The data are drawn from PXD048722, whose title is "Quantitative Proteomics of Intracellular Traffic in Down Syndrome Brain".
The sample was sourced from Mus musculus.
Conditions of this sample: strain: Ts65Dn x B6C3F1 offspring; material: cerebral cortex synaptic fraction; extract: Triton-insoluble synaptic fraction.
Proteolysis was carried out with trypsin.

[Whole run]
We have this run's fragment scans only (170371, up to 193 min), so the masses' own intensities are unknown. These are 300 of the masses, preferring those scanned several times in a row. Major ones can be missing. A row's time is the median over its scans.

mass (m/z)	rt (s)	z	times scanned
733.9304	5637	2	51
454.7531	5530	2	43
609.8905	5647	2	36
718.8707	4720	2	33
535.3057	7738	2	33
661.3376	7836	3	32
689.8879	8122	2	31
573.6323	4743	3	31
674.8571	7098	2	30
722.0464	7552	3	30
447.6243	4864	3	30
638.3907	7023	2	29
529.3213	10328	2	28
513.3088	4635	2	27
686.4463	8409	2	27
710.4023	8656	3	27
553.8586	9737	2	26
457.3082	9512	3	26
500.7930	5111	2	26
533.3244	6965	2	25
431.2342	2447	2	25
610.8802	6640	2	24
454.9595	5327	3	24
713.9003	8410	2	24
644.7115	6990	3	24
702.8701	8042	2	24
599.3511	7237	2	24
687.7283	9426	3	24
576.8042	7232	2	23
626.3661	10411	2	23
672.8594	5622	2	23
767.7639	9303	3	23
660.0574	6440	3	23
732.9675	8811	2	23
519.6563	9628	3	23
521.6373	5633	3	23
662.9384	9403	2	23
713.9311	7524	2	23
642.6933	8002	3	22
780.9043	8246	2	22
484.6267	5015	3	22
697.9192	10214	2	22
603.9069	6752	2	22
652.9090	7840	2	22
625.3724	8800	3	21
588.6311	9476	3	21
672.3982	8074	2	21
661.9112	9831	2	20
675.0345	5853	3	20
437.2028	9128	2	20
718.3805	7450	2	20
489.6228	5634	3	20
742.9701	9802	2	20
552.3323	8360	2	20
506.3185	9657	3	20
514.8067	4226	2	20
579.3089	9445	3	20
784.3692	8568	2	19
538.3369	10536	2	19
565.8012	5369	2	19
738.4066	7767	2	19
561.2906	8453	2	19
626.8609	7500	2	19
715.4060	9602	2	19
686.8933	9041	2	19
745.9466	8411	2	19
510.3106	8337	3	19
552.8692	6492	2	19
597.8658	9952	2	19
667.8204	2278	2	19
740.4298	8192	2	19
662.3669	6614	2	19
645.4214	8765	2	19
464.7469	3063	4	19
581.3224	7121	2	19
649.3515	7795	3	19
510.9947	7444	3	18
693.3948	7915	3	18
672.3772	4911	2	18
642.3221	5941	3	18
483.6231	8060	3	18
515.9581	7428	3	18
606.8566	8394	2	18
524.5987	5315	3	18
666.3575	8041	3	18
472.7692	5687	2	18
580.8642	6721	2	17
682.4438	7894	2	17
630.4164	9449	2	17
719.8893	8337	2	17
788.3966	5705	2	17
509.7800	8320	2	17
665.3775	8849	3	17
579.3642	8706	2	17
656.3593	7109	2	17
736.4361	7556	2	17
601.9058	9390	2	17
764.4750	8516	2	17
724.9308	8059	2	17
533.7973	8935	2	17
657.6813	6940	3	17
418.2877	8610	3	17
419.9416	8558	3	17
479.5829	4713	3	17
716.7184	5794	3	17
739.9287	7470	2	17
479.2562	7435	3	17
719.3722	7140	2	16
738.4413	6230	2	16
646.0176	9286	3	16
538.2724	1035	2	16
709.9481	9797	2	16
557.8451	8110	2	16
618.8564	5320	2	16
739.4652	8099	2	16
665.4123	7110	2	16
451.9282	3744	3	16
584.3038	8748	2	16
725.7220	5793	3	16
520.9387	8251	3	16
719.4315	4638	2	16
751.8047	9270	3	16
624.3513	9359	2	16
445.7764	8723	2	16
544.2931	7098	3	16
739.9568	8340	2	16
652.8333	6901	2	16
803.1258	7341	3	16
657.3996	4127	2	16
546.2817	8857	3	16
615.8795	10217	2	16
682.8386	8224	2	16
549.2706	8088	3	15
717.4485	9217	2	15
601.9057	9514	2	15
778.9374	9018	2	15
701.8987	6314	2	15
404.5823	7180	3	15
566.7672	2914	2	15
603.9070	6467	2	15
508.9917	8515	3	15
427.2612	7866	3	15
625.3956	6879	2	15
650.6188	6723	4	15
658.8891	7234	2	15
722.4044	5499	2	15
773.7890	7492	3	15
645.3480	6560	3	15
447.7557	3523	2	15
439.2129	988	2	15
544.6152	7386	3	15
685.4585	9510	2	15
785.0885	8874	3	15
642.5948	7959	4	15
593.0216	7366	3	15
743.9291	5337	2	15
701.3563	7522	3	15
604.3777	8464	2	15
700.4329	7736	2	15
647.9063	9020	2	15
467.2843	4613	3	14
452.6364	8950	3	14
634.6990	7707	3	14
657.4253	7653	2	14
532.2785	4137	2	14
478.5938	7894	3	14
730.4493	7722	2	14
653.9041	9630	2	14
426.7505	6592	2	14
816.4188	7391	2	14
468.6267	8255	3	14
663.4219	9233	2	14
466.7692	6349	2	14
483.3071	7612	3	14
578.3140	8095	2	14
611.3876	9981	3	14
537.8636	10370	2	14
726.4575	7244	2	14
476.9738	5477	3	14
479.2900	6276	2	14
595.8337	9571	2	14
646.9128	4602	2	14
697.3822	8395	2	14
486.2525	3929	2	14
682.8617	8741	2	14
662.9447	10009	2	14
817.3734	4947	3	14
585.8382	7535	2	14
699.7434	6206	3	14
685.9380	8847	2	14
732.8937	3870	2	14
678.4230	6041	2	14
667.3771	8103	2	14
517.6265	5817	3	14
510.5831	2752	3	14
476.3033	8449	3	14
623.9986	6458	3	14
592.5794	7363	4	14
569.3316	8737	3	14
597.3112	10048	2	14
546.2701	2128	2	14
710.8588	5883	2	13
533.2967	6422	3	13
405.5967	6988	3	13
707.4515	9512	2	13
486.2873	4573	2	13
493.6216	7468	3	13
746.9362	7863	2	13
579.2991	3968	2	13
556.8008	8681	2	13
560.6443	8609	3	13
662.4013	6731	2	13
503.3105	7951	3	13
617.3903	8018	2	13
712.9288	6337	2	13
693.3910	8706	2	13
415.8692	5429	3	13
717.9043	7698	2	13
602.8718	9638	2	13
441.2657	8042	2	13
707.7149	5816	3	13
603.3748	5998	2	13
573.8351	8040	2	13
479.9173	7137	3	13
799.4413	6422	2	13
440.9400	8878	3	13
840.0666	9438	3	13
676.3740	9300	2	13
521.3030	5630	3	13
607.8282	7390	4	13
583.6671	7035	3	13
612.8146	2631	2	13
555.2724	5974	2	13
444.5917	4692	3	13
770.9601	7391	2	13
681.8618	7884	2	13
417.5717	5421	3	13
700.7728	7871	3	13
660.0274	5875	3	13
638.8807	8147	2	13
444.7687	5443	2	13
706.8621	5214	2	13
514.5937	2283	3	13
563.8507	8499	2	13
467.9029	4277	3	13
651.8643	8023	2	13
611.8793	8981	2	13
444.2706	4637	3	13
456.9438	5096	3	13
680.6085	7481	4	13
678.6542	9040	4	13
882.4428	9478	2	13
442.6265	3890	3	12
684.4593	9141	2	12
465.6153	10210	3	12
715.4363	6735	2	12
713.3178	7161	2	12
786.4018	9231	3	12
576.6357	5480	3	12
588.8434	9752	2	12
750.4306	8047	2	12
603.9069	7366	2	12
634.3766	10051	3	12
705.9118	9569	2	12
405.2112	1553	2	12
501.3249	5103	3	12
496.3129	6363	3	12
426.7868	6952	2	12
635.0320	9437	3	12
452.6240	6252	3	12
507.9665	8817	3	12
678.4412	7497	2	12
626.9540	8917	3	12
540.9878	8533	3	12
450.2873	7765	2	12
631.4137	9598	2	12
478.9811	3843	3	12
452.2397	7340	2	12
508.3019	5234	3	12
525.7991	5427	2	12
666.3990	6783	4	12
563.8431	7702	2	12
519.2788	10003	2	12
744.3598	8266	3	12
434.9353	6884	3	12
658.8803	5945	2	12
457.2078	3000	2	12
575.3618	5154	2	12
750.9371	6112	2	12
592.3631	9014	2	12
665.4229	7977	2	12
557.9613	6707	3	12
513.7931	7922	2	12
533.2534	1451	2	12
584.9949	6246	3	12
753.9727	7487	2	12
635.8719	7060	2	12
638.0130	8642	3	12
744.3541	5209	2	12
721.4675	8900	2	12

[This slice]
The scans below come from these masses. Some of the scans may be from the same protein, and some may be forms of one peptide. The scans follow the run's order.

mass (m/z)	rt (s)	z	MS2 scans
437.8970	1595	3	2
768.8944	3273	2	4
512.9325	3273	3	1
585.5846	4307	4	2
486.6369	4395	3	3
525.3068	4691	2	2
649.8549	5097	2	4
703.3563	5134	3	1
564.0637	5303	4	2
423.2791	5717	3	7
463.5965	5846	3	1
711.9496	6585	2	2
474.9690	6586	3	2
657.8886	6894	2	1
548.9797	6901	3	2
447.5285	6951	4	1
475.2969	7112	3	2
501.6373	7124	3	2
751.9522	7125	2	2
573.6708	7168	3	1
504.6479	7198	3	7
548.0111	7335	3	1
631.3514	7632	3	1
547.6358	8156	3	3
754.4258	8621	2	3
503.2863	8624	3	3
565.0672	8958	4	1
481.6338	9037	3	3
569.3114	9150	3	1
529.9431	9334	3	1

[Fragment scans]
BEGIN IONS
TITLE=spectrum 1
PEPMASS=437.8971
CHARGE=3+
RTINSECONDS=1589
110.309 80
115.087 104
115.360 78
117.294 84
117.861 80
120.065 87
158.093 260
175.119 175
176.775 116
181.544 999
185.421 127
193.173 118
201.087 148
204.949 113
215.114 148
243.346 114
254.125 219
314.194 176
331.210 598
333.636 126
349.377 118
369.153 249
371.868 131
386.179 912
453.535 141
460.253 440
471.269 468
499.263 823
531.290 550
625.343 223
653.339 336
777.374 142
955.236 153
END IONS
ID: NRDLPGQAEVGR
ID confidence: near certain, 99%
Protein: 182 kDa tankyrase-1-binding protein (Tnks1bp1, P58871)
Peak labels:
386.179  b3
499.263  b4
331.210  y3
531.290  y5
471.269  a4
460.253  y4
653.339  b6
158.093  y1-NH3
369.153  b3-NH3
625.343  a6
254.125  b2-NH3
175.119  y1
201.087  int AE
215.114  y2-NH3

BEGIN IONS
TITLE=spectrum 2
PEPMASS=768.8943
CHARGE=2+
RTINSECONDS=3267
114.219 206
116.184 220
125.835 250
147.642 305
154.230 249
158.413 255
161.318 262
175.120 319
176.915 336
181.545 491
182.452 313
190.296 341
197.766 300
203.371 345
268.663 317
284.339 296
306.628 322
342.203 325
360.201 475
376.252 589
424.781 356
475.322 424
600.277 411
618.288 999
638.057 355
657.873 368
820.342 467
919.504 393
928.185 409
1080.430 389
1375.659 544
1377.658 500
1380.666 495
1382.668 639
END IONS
ID: [TMTpro]-AVIESDEEQGR
ID confidence: near certain, 99%
Protein: Secernin-1 (Scrn1, Q9CZC8)
Peak labels:
618.288  y5
376.252  b1
360.201  y3
820.342  y7
475.322  b2
600.277  y5-H2O
919.504  b6
342.203  int VIE
175.120  y1

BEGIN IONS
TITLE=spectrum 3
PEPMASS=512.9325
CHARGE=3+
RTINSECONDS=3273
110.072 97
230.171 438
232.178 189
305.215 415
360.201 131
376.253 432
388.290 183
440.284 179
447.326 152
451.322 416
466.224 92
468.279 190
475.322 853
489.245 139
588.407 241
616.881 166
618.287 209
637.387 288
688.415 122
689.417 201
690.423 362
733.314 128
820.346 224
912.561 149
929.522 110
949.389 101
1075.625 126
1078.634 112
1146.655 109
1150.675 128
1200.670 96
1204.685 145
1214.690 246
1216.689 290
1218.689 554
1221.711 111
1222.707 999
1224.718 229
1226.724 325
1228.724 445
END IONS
The same neutral mass as scan 2, in a different charge state and at about the same time. Shared peaks include scan 2's b1, b2, y3, y5 and y7.
ID: [TMTpro]-AVIESDEEQGR
ID confidence: near certain, 99%
Protein: Secernin-1 (Scrn1, Q9CZC8)
Peak labels:
475.322  b2
376.253  b1
305.215  tag ion
588.407  b3
820.346  y7
618.287  y5
447.326  a2
489.245  y4
360.201  y3
733.314  y6
949.389  y8

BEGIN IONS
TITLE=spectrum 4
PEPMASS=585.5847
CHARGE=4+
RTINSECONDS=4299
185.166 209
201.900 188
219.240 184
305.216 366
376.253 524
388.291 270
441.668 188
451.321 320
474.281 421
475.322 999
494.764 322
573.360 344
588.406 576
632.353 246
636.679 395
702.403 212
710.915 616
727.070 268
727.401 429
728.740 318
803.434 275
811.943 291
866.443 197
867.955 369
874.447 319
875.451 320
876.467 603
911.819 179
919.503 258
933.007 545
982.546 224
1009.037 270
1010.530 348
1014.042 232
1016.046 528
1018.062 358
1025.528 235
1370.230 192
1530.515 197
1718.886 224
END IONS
Compared with scan 3, the neutral mass is about 802.53 Da heavier. Shared peaks include that scan's b1, b2 and b3.
ID: [TMTpro]-AVIESDEEQGRTLRK[TMTpro]
ID confidence: very likely, 90%
Protein: Secernin-1 (Scrn1, Q9CZC8)
Peak labels:
475.322  b2
710.915  y9 2+
876.467  y12 2+
588.406  b3
933.007  y13 2+
376.253  b1
474.281  y9 3+
867.955  y12-NH3 2+
305.216  tag ion
573.360  y7-NH3 2+
451.321  y1
811.943  y11 2+
803.434  y11-NH3 2+
919.503  b6
982.546  y14 2+
702.403  y9-NH3 2+

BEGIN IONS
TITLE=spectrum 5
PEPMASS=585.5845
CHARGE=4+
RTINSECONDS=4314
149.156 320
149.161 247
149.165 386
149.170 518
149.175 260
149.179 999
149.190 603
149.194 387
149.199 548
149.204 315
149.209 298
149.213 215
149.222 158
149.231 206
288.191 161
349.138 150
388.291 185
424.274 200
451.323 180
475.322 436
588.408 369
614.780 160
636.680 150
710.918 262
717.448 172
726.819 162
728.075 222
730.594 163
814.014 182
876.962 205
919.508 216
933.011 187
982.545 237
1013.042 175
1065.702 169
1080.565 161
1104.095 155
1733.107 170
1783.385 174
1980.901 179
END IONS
Same precursor as scan 4 and at about the same time. The peaks in common include that scan's b2, b3, b6, y1, y9 2+, y13 2+ and y14 2+.
ID: [TMTpro]-AVIESDEEQGRTLRK[TMTpro]
ID confidence: very likely, 90%
Protein: Secernin-1 (Scrn1, Q9CZC8)
Peak labels:
475.322  b2
588.408  b3
710.918  y9 2+
982.545  y14 2+
919.508  b6
933.011  y13 2+
451.323  y1
717.448  b4

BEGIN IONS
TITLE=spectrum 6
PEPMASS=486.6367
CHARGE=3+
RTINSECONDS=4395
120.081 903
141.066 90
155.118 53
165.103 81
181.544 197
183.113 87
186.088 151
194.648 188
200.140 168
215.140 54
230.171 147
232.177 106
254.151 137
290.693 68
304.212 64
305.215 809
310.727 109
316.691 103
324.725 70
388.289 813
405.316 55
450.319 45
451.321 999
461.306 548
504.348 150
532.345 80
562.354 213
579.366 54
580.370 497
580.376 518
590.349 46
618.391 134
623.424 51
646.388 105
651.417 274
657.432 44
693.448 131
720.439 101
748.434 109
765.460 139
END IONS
ID: FK[TMTpro]ANLEK[TMTpro]
ID confidence: near certain, 98%
Protein: Myosin-10 (Myh10, Q61879)
Peak labels:
451.321  y1
120.081  imm(F)
305.215  tag ion
580.376  b2
580.370  y2
651.417  b3
562.354  y2-H2O
186.088  int AN
504.348  int K[TMTpro]A
765.460  b4
618.391  int K[TMTpro]AN
693.448  y3
748.434  b4-NH3
290.693  b2 2+
623.424  a3

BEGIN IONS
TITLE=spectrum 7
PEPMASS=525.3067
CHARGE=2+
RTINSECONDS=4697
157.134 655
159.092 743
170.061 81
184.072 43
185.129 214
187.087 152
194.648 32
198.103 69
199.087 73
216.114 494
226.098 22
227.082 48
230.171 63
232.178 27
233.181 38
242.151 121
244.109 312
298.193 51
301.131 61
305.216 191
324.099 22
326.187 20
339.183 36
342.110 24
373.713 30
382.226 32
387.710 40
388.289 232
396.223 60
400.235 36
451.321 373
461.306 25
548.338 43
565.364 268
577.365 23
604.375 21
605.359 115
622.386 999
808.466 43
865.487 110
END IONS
ID: AIGWGNK[TMTpro]
ID confidence: near certain, 98%
Protein: Metaxin-2 (Mtx2, O88441)
Peak labels:
622.386  y3
159.092  imm(W)
157.134  a2
216.114  int GW-CO
451.321  y1
244.109  int GW
565.364  y2
185.129  b2
305.216  tag ion
242.151  b3
605.359  y3-NH3
865.487  y5
301.131  int GWG
396.223  y4-NH3 2+
548.338  y2-NH3
808.466  y4
604.375  y3-H2O

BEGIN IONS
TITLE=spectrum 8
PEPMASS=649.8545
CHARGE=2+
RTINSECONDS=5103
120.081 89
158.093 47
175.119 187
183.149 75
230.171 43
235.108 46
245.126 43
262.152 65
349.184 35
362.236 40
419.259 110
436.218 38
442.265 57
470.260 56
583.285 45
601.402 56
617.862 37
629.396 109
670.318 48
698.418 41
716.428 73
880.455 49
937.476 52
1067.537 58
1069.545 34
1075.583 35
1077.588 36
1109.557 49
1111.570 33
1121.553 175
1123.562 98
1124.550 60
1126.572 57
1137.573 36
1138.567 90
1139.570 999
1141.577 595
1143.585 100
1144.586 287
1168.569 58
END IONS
ID: [TMTpro]-GGPISFSSSR
ID confidence: near certain, 99%
Protein: Myosin-10 (Myh10, Q61879)
Peak labels:
175.119  y1
419.259  b2
629.396  b4
120.081  imm(F)
716.428  b5
262.152  y2
601.402  a4
937.476  y9
880.455  y8
670.318  y6
158.093  y1-NH3
583.285  y5
245.126  y2-NH3
698.418  b5-H2O
362.236  b1
436.218  y4
349.184  y3

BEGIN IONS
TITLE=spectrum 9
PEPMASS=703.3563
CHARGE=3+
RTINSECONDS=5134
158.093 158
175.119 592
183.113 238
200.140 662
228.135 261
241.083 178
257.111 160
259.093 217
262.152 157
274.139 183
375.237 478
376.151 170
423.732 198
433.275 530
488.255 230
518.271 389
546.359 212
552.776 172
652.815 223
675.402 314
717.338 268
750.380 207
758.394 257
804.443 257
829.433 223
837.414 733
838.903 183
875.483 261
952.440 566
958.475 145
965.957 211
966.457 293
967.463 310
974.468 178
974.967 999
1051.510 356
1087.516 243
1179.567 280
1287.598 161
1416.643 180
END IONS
ID: [TMTpro]-QLEEAEEEATRANASR
ID confidence: near certain, 99%
Protein: Myosin-10 (Myh10, Q61879)
Peak labels:
175.119  y1
433.275  b1
518.271  y5
675.402  b3
717.338  y13 2+
875.483  b5
758.394  y7-NH3
804.443  b4
1087.516  y10-NH3
488.255  y9 2+
829.433  y8-NH3
652.815  y12 2+
259.093  int EE
546.359  b2
423.732  y8 2+
1416.643  y13-NH3
241.083  int EE-H2O
552.776  y10 2+
1287.598  y12-NH3
158.093  y1-NH3
262.152  y2
958.475  y9-NH3

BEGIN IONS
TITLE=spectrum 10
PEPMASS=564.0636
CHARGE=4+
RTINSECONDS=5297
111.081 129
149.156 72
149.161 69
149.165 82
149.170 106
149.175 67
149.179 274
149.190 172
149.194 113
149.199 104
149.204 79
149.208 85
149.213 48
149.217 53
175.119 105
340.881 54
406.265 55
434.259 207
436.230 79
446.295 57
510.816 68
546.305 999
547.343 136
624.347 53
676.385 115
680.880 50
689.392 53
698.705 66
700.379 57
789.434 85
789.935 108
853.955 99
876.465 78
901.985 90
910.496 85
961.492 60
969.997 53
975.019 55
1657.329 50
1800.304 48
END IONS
ID: [TMTpro]-ELEAELEDERK[TMTpro]QR
ID confidence: near certain, 99%
Protein: Myosin-10 (Myh10, Q61879)
Peak labels:
434.259  b1
547.343  b2
676.385  b3
789.935  y10 2+ isotope
175.119  y1
853.955  y11 2+
901.985  y12-NH3 2+
789.434  y10 2+
910.496  y12 2+
876.465  b5
510.816  y5 2+
446.295  y4 2+
406.265  a1
340.881  y5 3+
689.392  y8 2+
680.880  y8-NH3 2+

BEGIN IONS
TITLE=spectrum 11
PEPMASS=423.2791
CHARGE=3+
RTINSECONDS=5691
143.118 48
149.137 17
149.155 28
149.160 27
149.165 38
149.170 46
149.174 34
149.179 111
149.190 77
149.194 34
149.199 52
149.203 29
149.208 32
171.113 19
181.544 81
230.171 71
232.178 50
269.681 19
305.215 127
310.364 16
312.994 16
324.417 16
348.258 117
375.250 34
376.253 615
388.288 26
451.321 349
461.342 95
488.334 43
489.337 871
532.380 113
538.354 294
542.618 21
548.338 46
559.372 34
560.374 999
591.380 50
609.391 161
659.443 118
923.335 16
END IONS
ID: [TMTpro]-ALAVASK[TMTpro]
ID confidence: near certain, 99%
Protein: Myosin-10 (Myh10, Q61879) (or a close relative)
Peak labels:
560.374  b3
489.337  b2
376.253  b1
451.321  y1
538.354  y2
609.391  y3
305.215  tag ion
659.443  b4
348.258  a1
532.380  a3
461.342  a2
591.380  y3-H2O
143.118  int AV-CO
171.113  int AV
269.681  y2 2+

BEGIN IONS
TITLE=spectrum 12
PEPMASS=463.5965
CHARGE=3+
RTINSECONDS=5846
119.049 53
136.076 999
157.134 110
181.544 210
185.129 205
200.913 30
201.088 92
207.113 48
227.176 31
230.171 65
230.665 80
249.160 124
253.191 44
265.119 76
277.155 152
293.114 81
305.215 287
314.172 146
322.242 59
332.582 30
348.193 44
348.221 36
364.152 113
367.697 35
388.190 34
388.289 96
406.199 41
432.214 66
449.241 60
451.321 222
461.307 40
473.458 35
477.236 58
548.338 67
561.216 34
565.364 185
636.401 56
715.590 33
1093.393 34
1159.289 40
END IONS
ID: LAEYLYANK[TMTpro]
ID confidence: near certain, 99%
Protein: NAD-dependent malic enzyme, mitochondrial (Me2, Q99KE1)
Peak labels:
136.076  imm(Y)
305.215  tag ion
451.321  y1
185.129  b2
565.364  y2
277.155  int YL
314.172  b3
249.160  int YL-CO
364.152  int AEY
157.134  a2
201.088  int AE
293.114  int EY
265.119  int EY-CO
548.338  y2-NH3
449.241  a4
477.236  b4
636.401  y3
348.193  int LYA
406.199  int EYL
388.190  int EYL-H2O

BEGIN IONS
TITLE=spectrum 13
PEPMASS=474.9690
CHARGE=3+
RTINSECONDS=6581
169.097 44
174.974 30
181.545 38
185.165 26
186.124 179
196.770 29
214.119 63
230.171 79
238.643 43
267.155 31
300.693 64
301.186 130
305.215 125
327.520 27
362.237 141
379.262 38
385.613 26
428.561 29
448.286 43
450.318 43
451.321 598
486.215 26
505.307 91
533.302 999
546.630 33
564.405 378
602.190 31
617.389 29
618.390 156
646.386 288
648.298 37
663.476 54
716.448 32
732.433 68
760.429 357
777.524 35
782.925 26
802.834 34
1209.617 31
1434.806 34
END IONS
ID: [TMTpro]-GNGINVLK[TMTpro]
ID confidence: near certain, 99%
Protein: Mitochondrial adenyl nucleotide antiporter SLC25A23 (Slc25a23, Q6GQS1) (or a close relative)
Peak labels:
533.302  b3
451.321  y1
564.405  y2
760.429  b5
646.386  b4
186.124  int NV-CO
618.390  a4
362.237  b1
305.215  tag ion
505.307  a3
732.433  a5
214.119  int NV
663.476  y3
448.286  a2
777.524  y4

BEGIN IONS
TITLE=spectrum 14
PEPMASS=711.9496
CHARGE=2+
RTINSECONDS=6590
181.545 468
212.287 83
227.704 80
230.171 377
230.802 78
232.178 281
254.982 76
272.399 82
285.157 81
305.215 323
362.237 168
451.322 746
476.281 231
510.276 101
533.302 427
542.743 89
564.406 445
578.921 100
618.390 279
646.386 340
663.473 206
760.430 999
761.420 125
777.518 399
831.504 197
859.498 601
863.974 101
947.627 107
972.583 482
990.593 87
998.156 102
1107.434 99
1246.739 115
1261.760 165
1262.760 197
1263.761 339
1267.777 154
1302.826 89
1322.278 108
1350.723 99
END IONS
The same neutral mass as scan 13, at another charge and at about the same time. The peaks in common include scan 13's b1, b3, b4, b5, y1, y2, y3 and y4.
ID: [TMTpro]-GNGINVLK[TMTpro]
ID confidence: near certain, 99%
Protein: Mitochondrial adenyl nucleotide antiporter SLC25A23 (Slc25a23, Q6GQS1) (or a close relative)
Peak labels:
760.430  b5
451.322  y1
859.498  b6
972.583  b7
564.406  y2
533.302  b3
777.518  y4
646.386  b4
305.215  tag ion
618.390  a4
476.281  b2
663.473  y3
831.504  a6
362.237  b1
947.627  y6
285.157  int NGI

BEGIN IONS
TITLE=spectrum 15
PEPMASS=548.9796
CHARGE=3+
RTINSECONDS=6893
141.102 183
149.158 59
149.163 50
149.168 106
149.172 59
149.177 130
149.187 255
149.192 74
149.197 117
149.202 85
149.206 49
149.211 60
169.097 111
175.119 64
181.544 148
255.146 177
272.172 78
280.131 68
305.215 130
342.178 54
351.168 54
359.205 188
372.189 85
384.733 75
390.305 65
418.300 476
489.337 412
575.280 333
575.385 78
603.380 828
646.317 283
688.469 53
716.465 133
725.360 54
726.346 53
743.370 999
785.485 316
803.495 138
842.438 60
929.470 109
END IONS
ID: [TMTpro]-LANISVPASESPR
ID confidence: near certain, 99%
Protein: 182 kDa tankyrase-1-binding protein (Tnks1bp1, P58871)
Peak labels:
743.370  y7
603.380  b3
418.300  b1
489.337  b2
575.280  y5
785.485  b5-H2O
646.317  y6
359.205  y3
141.102  int PA-CO
255.146  y2-NH3
803.495  b5
716.465  b4
305.215  tag ion
169.097  int PA
929.470  y9
372.189  y7 2+
272.172  y2
575.385  a3
390.305  a1
175.119  y1
842.438  y8
342.178  y3-NH3
725.360  y7-H2O
688.469  a4
726.346  y7-NH3

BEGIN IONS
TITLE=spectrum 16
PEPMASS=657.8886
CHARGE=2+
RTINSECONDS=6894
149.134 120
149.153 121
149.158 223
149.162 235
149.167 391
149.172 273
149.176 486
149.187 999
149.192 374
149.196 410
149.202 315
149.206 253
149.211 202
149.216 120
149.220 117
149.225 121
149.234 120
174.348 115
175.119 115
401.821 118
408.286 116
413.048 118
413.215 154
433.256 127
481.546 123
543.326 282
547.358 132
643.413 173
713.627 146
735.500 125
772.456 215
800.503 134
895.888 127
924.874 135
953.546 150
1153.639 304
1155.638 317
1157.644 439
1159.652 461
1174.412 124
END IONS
ID: [TMTpro]-GPLAELPSAR
ID confidence: likely, 70%
Protein: 182 kDa tankyrase-1-binding protein (Tnks1bp1, P58871), if the peptide is right
Peak labels:
543.326  y5
772.456  b5
643.413  b4
413.215  y4-NH3
953.546  y9
175.119  y1

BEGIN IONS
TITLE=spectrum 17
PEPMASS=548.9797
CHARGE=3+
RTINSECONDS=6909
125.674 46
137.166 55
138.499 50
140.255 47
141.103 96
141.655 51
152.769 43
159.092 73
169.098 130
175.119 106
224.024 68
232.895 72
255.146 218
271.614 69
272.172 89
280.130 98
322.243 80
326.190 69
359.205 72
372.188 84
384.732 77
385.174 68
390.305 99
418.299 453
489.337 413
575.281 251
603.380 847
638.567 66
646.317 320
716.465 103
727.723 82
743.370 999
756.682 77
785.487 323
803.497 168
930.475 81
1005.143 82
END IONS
The same precursor as scan 15 and at about the same time. Recurring here: scan 15's b5, y1, y2, y3, y5, y6, y7 and y7 2+.
ID: [TMTpro]-LANISVPASESPR
ID confidence: near certain, 99%
Protein: 182 kDa tankyrase-1-binding protein (Tnks1bp1, P58871)
Peak labels:
743.370  y7
603.380  b3
418.299  b1
489.337  b2
785.487  b5-H2O
646.317  y6
575.281  y5
255.146  y2-NH3
803.497  b5
169.098  int PA
175.119  y1
716.465  b4
390.305  a1
141.103  int PA-CO
272.172  y2
372.188  y7 2+
359.205  y3
385.174  int PASE

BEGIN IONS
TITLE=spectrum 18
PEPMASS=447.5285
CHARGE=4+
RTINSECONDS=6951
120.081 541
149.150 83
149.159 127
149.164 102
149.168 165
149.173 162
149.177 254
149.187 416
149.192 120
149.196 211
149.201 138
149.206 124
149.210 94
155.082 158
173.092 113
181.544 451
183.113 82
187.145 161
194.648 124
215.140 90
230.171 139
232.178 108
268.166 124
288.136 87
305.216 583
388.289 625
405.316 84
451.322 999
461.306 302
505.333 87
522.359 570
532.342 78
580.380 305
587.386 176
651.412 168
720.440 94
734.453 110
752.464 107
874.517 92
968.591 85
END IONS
ID: FK[TMTpro]ATISALEAK[TMTpro]
ID confidence: near certain, 99%
Protein: Myosin-10 (Myh10, Q61879)
Peak labels:
451.322  y1
305.216  tag ion
522.359  y2
120.081  imm(F)
580.380  b2
651.412  b3
734.453  b4-H2O
752.464  b4
505.333  y2-NH3

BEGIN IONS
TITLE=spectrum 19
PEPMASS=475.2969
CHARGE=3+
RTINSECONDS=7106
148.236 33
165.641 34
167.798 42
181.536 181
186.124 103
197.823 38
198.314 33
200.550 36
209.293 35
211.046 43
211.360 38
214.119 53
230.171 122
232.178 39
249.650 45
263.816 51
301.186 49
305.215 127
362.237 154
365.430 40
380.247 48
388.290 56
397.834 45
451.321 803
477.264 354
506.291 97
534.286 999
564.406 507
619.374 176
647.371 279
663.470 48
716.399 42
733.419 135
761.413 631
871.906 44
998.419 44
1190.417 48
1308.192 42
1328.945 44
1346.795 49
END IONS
Compared with scan 13, the neutral mass is about 0.98 Da heavier. The peaks in common include scan 13's b1, y1, y2 and y3. Shifted by that mass: that scan's b3 to 534.286, b4 to 647.371, b5 to 761.413.
ID: [TMTpro]-GN[Deamidated]GINVLK[TMTpro]
ID confidence: near certain, 99%
Protein: Mitochondrial adenyl nucleotide antiporter SLC25A23 (Slc25a23, Q6GQS1) (or a close relative)
Peak labels:
534.286  b3
451.321  y1
761.413  b5
564.406  y2
477.264  b2
647.371  b4
619.374  a4
362.237  b1
733.419  a5
305.215  tag ion
186.124  int NV-CO
506.291  a3
214.119  int NV
663.470  y3

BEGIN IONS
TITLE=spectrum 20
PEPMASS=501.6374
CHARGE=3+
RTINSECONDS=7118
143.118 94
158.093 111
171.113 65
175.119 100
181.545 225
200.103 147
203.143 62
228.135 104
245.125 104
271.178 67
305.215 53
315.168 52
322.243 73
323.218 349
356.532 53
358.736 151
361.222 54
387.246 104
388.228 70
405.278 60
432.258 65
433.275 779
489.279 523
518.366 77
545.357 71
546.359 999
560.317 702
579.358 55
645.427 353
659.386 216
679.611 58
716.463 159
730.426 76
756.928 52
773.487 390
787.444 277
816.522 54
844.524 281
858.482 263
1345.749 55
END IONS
ID: [TMTpro]-QLVAGAVAGAVSR
ID confidence: near certain, 99%
Protein: Mitochondrial adenyl nucleotide antiporter SLC25A23 (Slc25a23, Q6GQS1)
Peak labels:
546.359  b2
433.275  b1
560.317  y6
489.279  y5
773.487  b5
645.427  b3
844.524  b6
787.444  y9
858.482  y10
659.386  y7
716.463  b4
200.103  int AGA
158.093  y1-NH3
228.135  int VAG
245.125  y2-NH3
175.119  y1
143.118  int VA-CO
518.366  a2
730.426  y8
171.113  int VA
432.258  y4
405.278  a1
361.222  y3
305.215  tag ion
315.168  int GAVS

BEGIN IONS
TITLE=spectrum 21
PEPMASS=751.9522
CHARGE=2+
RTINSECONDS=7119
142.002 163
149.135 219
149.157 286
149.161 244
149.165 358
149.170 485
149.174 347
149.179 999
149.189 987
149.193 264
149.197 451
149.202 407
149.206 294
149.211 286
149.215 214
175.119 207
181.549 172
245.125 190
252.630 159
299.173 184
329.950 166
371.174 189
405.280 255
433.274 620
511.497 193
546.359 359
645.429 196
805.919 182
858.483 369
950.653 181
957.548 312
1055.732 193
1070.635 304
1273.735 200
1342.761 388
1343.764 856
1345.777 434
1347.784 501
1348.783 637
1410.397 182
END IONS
Same neutral mass as scan 20, at another charge and at about the same time. Shared peaks include scan 20's b1, b2, b3, y1 and y10.
ID: [TMTpro]-QLVAGAVAGAVSR
ID confidence: very likely, 90%
Protein: Mitochondrial adenyl nucleotide antiporter SLC25A23 (Slc25a23, Q6GQS1)
Peak labels:
433.274  b1
858.483  y10
546.359  b2
957.548  y11
1070.635  y12
405.280  a1
175.119  y1
645.429  b3
245.125  y2-NH3
299.173  int VAGA

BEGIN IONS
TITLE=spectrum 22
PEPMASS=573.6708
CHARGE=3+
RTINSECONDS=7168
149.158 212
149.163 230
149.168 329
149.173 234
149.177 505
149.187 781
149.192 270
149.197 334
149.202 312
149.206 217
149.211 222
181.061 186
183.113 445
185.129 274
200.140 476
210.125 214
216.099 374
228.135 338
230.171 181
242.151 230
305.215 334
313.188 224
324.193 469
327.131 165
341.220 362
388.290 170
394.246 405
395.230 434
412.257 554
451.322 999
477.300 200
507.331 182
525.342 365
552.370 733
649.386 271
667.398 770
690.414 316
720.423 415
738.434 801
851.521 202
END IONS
ID: QVLALQSQLADTK[TMTpro]
ID confidence: near certain, 99%
Protein: Myosin-10 (Myh10, Q61879)
Peak labels:
451.322  y1
738.434  y4
667.398  y3
552.370  y2
412.257  b4
200.140  a2
324.193  b3-NH3
395.230  b4-NH3
720.423  y4-H2O
394.246  b4-H2O
216.099  int QS
525.342  b5
341.220  b3
228.135  b2
305.215  tag ion
185.129  int LA
649.386  y3-H2O
242.151  int LQ
313.188  int ALQ
210.125  b2-H2O
851.521  y5
507.331  b5-H2O

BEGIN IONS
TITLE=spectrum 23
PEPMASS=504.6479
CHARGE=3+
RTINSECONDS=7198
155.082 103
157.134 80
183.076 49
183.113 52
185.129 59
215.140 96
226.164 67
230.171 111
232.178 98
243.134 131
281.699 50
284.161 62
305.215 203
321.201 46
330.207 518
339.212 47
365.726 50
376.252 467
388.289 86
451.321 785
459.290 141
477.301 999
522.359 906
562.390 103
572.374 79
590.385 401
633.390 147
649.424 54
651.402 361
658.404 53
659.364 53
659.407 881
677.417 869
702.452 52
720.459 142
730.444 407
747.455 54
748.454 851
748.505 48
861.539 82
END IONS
Relative to scan 18, this peptide measures about 275.16 Da lighter. Shared peaks include scan 18's y1 and y2. Moved by the same mass: that scan's b3 to 376.252 (b1 here), b4 to 477.301 (b2 here).
ID: [TMTpro]-ATISALEAK[TMTpro]
ID confidence: near certain, 99%
Protein: Myosin-10 (Myh10, Q61879)
Peak labels:
477.301  b2
522.359  y2
659.407  b4-H2O
677.417  b4
748.454  b5
451.321  y1
376.252  b1
730.444  b5-H2O
590.385  b3
651.402  y3
305.215  tag ion
633.390  y3-H2O
720.459  a5
459.290  b2-H2O
243.134  int LE
562.390  a3
215.140  int TI
861.539  b6
157.134  int AL-CO
572.374  b3-H2O
226.164  y1 2+
185.129  int AL
747.455  y4-NH3
649.424  a4

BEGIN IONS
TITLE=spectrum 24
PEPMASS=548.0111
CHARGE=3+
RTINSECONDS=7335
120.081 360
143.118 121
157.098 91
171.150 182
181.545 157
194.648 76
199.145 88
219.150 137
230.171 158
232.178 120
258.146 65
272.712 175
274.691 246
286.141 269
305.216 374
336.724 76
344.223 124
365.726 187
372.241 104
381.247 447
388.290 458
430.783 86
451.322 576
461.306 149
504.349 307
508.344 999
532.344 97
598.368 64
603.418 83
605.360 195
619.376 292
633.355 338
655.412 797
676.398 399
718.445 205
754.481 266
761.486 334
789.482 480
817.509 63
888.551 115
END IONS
ID: AK[TMTpro]DGLVVFGK[TMTpro]
ID confidence: near certain, 99%
Protein: Secernin-1 (Scrn1, Q9CZC8)
Peak labels:
508.344  y2
655.412  y3
451.322  y1
789.482  b5
676.398  b4
305.216  tag ion
120.081  imm(F)
761.486  a5
504.349  b2
619.376  b3
286.141  int DGL
754.481  y4
718.445  int K[TMTpro]DGL
605.360  int K[TMTpro]DG
171.150  int VV-CO
888.551  b6
199.145  int VV

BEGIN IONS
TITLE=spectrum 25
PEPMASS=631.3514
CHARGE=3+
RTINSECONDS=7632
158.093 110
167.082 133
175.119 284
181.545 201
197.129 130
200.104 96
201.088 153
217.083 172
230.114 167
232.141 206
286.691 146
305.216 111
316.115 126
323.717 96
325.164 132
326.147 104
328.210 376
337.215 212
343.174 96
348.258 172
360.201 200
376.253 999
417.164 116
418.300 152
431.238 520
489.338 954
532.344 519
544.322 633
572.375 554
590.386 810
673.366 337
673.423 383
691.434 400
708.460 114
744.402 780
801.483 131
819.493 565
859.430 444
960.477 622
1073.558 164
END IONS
ID: [TMTpro]-ALTTQLTDAELAQGR
ID confidence: near certain, 99%
Protein: NAD-dependent malic enzyme, mitochondrial (Me2, Q99KE1)
Peak labels:
376.253  b1
489.338  b2
590.386  b3
744.402  y7
544.322  y5
960.477  y9
819.493  b5
572.375  b3-H2O
431.238  y4
859.430  y8
691.434  b4
673.423  b4-H2O
673.366  y6
175.119  y1
232.141  y2
360.201  y3
217.083  int TD
348.258  a1
230.114  int TQ
1073.558  y10
201.088  int AE
801.483  b5-H2O
316.115  int DAE
417.164  int TDAE
305.216  tag ion
158.093  y1-NH3
200.104  int AQ
343.174  y3-NH3

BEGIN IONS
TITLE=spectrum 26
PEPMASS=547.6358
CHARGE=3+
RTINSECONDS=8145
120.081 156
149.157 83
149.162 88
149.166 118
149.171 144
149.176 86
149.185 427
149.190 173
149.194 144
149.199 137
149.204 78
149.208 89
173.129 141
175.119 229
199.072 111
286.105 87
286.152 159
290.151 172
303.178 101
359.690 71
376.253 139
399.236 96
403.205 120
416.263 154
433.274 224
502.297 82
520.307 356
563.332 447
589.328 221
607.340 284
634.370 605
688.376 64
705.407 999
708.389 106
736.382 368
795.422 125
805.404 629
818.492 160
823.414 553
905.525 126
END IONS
ID: [TMTpro]-AGSSESIAAFIQR
ID confidence: near certain, 99%
Protein: Large proline-rich protein BAG6 (Bag6, Q9Z1R2)
Peak labels:
705.407  y6
805.404  b6-H2O
634.370  y5
823.414  b6
563.332  y4
736.382  b5
520.307  b3
607.340  b4
175.119  y1
433.274  b2
589.328  b4-H2O
290.151  int AAF
818.492  y7
286.152  y2-NH3
120.081  imm(F)
416.263  y3
376.253  b1
905.525  y8
795.422  a6
708.389  a5
303.178  y2
399.236  y3-NH3
502.297  b3-H2O
688.376  y6-NH3

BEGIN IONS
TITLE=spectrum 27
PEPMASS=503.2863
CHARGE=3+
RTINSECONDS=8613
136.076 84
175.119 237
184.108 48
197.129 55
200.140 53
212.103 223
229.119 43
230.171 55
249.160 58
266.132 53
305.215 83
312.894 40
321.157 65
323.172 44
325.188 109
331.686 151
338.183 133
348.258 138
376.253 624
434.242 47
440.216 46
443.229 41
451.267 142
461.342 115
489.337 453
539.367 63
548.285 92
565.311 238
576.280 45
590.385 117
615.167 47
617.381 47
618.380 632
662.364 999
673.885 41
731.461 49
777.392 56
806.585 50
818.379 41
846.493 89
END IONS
ID: [TMTpro]-ALELDPNLYR
ID confidence: near certain, 99%
Protein: Myosin-10 (Myh10, Q61879) (or a close relative)
Peak labels:
662.364  y5
618.380  b3
376.253  b1
489.337  b2
565.311  y4
175.119  y1
212.103  int PN
331.686  y5 2+
451.267  y3
348.258  a1
338.183  y2
590.385  a3
461.342  a2
325.188  int PNL
548.285  y4-NH3
846.493  b5
136.076  imm(Y)
305.215  tag ion
321.157  y2-NH3
777.392  y6
731.461  b4
184.108  int PN-CO
434.242  y3-NH3
440.216  int LDPN
323.172  y5-NH3 2+
229.119  int LD

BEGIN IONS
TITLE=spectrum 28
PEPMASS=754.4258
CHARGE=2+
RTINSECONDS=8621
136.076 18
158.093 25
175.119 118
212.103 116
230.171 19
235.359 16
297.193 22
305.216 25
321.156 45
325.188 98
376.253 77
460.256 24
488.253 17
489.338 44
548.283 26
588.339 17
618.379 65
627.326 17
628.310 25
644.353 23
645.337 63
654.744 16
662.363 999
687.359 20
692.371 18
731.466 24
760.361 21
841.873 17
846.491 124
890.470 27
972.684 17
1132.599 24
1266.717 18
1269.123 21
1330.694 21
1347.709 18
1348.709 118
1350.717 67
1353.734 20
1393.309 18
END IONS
Same neutral mass as scan 27, at another charge and at about the same time. Recurring here: that scan's b1, b2, b3, b4, b5, y1 and y5.
ID: [TMTpro]-ALELDPNLYR
ID confidence: near certain, 99%
Protein: Myosin-10 (Myh10, Q61879) (or a close relative)
Peak labels:
662.363  y5
846.491  b5
175.119  y1
212.103  int PN
325.188  int PNL
376.253  b1
618.379  b3
645.337  y5-NH3
321.156  y2-NH3
489.338  b2
890.470  y7
548.283  y4-NH3
305.216  tag ion
158.093  y1-NH3
731.466  b4
1132.599  y9
760.361  y6-NH3
136.076  imm(Y)
488.253  int PNLY

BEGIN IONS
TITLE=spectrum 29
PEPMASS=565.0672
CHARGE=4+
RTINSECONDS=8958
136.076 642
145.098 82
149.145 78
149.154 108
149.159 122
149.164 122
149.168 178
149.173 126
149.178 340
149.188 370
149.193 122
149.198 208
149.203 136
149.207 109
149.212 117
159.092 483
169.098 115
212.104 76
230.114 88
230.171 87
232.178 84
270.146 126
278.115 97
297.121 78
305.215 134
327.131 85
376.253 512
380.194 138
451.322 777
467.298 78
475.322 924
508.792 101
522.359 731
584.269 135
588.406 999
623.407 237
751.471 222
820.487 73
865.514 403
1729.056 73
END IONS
ID: [TMTpro]-AVIYNPATQADWTAK[TMTpro]
ID confidence: near certain, 99%
Protein: Myosin-10 (Myh10, Q61879)
Peak labels:
588.406  b3
475.322  b2
451.322  y1
522.359  y2
136.076  imm(Y)
376.253  b1
159.092  imm(W)
865.514  b5
623.407  y3
751.471  b4
584.269  int PATQAD
305.215  tag ion
270.146  int PAT
169.098  int PA
278.115  int YN
230.114  int TQ
212.104  int NP

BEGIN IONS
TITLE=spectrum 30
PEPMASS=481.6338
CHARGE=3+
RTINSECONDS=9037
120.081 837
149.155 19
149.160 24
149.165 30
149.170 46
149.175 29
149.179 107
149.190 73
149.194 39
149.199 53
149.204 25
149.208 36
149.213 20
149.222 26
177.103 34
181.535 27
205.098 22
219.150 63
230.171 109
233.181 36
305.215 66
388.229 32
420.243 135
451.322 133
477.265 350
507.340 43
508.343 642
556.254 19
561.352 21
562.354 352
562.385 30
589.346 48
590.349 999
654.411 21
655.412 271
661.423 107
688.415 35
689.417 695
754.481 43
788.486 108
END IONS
Relative to scan 24, this peptide measures about 199.13 Da lighter. The peaks in common include that scan's y1, y2, y3 and y4. Moved by the same mass: scan 24's b3 to 420.243 (b1 here), b4 to 477.265 (b2 here), b5 to 590.349 (b3 here), b6 to 689.417 (b4 here).
ID: [TMTpro]-DGLVVFGK[TMTpro]
ID confidence: near certain, 99%
Protein: Secernin-1 (Scrn1, Q9CZC8)
Peak labels:
590.349  b3
120.081  imm(F)
689.417  b4
508.343  y2
562.354  a3
477.265  b2
655.412  y3
420.243  b1
451.322  y1
788.486  b5
661.423  a4
305.215  tag ion
754.481  y4
177.103  int FG-CO
205.098  int FG

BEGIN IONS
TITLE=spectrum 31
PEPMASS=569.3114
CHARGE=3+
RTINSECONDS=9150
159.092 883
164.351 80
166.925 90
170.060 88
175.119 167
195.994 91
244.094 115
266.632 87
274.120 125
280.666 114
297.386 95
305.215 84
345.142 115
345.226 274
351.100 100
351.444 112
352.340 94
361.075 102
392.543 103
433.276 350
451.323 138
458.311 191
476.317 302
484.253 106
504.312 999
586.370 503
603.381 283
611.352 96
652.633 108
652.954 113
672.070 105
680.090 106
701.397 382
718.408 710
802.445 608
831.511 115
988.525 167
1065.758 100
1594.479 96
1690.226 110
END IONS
ID: [TMTpro]-AGAVDWTDQLGLR
ID confidence: near certain, 99%
Protein: 182 kDa tankyrase-1-binding protein (Tnks1bp1, P58871)
Peak labels:
504.312  b3
159.092  imm(W)
718.408  b5
802.445  y7
586.370  y5
701.397  y6
433.276  b2
476.317  a3
603.381  b4
345.226  y3
458.311  y4
988.525  y8
175.119  y1
345.142  int TDQ
244.094  int DQ
305.215  tag ion

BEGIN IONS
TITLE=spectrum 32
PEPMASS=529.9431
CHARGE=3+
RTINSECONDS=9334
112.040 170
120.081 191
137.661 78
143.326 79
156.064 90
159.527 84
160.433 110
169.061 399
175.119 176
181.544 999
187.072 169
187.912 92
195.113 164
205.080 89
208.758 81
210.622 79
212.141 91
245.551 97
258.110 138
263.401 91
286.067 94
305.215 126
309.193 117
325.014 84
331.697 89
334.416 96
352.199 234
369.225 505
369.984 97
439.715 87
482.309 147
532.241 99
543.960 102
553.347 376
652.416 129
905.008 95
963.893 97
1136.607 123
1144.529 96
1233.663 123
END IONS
ID: [Acetyl]-SGAPPSYSFVALPPR
ID confidence: near certain, 99%
Protein: Secernin-1 (Scrn1, Q9CZC8)
Peak labels:
369.225  y3
169.061  b2-H2O
553.347  y5
352.199  y3-NH3
120.081  imm(F)
175.119  y1
187.072  b2
195.113  int PP
482.309  y4
258.110  b3
652.416  y6
1233.663  y11
1136.607  y10
532.241  int PPSYS

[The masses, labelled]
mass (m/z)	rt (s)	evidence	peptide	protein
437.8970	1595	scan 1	NRDLPGQAEVGR	Tnks1bp1
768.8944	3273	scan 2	[TMTpro]-AVIESDEEQGR	Scrn1
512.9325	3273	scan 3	[TMTpro]-AVIESDEEQGR	Scrn1
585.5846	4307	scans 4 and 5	[TMTpro]-AVIESDEEQGRTLRK[TMTpro]	Scrn1
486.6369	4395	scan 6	FK[TMTpro]ANLEK[TMTpro]	Myh10
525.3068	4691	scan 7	AIGWGNK[TMTpro]	Mtx2
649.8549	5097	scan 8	[TMTpro]-GGPISFSSSR	Myh10
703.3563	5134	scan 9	[TMTpro]-QLEEAEEEATRANASR	Myh10
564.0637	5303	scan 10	[TMTpro]-ELEAELEDERK[TMTpro]QR	Myh10
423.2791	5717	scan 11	[TMTpro]-ALAVASK[TMTpro]	Myh10 (or a close relative)
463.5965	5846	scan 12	LAEYLYANK[TMTpro]	Me2
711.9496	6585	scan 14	[TMTpro]-GNGINVLK[TMTpro]	Slc25a23 (or a close relative)
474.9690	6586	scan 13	[TMTpro]-GNGINVLK[TMTpro]	Slc25a23 (or a close relative)
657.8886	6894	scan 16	[TMTpro]-GPLAELPSAR (uncertain)	Tnks1bp1, if the peptide is right
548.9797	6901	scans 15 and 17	[TMTpro]-LANISVPASESPR	Tnks1bp1
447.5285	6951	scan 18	FK[TMTpro]ATISALEAK[TMTpro]	Myh10
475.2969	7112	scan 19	[TMTpro]-GN[Deamidated]GINVLK[TMTpro]	Slc25a23 (or a close relative)
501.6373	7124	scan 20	[TMTpro]-QLVAGAVAGAVSR	Slc25a23
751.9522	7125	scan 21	[TMTpro]-QLVAGAVAGAVSR	Slc25a23
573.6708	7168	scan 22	QVLALQSQLADTK[TMTpro]	Myh10
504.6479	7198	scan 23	[TMTpro]-ATISALEAK[TMTpro]	Myh10
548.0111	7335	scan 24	AK[TMTpro]DGLVVFGK[TMTpro]	Scrn1
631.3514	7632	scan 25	[TMTpro]-ALTTQLTDAELAQGR	Me2
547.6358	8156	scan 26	[TMTpro]-AGSSESIAAFIQR	Bag6
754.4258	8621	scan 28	[TMTpro]-ALELDPNLYR	Myh10 (or a close relative)
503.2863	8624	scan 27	[TMTpro]-ALELDPNLYR	Myh10 (or a close relative)
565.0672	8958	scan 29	[TMTpro]-AVIYNPATQADWTAK[TMTpro]	Myh10
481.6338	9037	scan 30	[TMTpro]-DGLVVFGK[TMTpro]	Scrn1
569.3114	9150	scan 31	[TMTpro]-AGAVDWTDQLGLR	Tnks1bp1
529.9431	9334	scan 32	[Acetyl]-SGAPPSYSFVALPPR	Scrn1

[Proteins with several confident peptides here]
- Scans 1, 15, 17 and 31: 3 peptides of 182 kDa tankyrase-1-binding protein (Tnks1bp1, P58871). These scans cover residues 290-302, 1149-1161 and 1228-1239 of its 1720 residues. Scan 16 may belong here too.
- Scans 2, 3, 4, 5, 24, 30 and 32: 5 peptides of Secernin-1 (Scrn1, Q9CZC8). These scans cover residues 2-26 and 356-370 of its 414 residues.
- Scans 6, 8, 9, 10, 11, 18, 22, 23, 27, 28 and 29: 10 peptides of Myosin-10 (Myh10, Q61879). These scans cover residues 19-33, 753-762, 1218-1224, 1365-1377, 1600-1619, 1812-1822, 1885-1900 and 1931-1940 of its 1976 residues. 2 of the peptides could also come from a close relative.
- Scans 12 and 25: 2 peptides of NAD-dependent malic enzyme, mitochondrial (Me2, Q99KE1). These scans cover residues 497-511 and 530-538 of its 589 residues.
- Scans 13, 14, 19, 20 and 21: 2 peptides of Mitochondrial adenyl nucleotide antiporter SLC25A23 (Slc25a23, Q6GQS1). These scans cover residues 187-199 and 243-250 of its 467 residues. 1 of the peptides could also come from a close relative.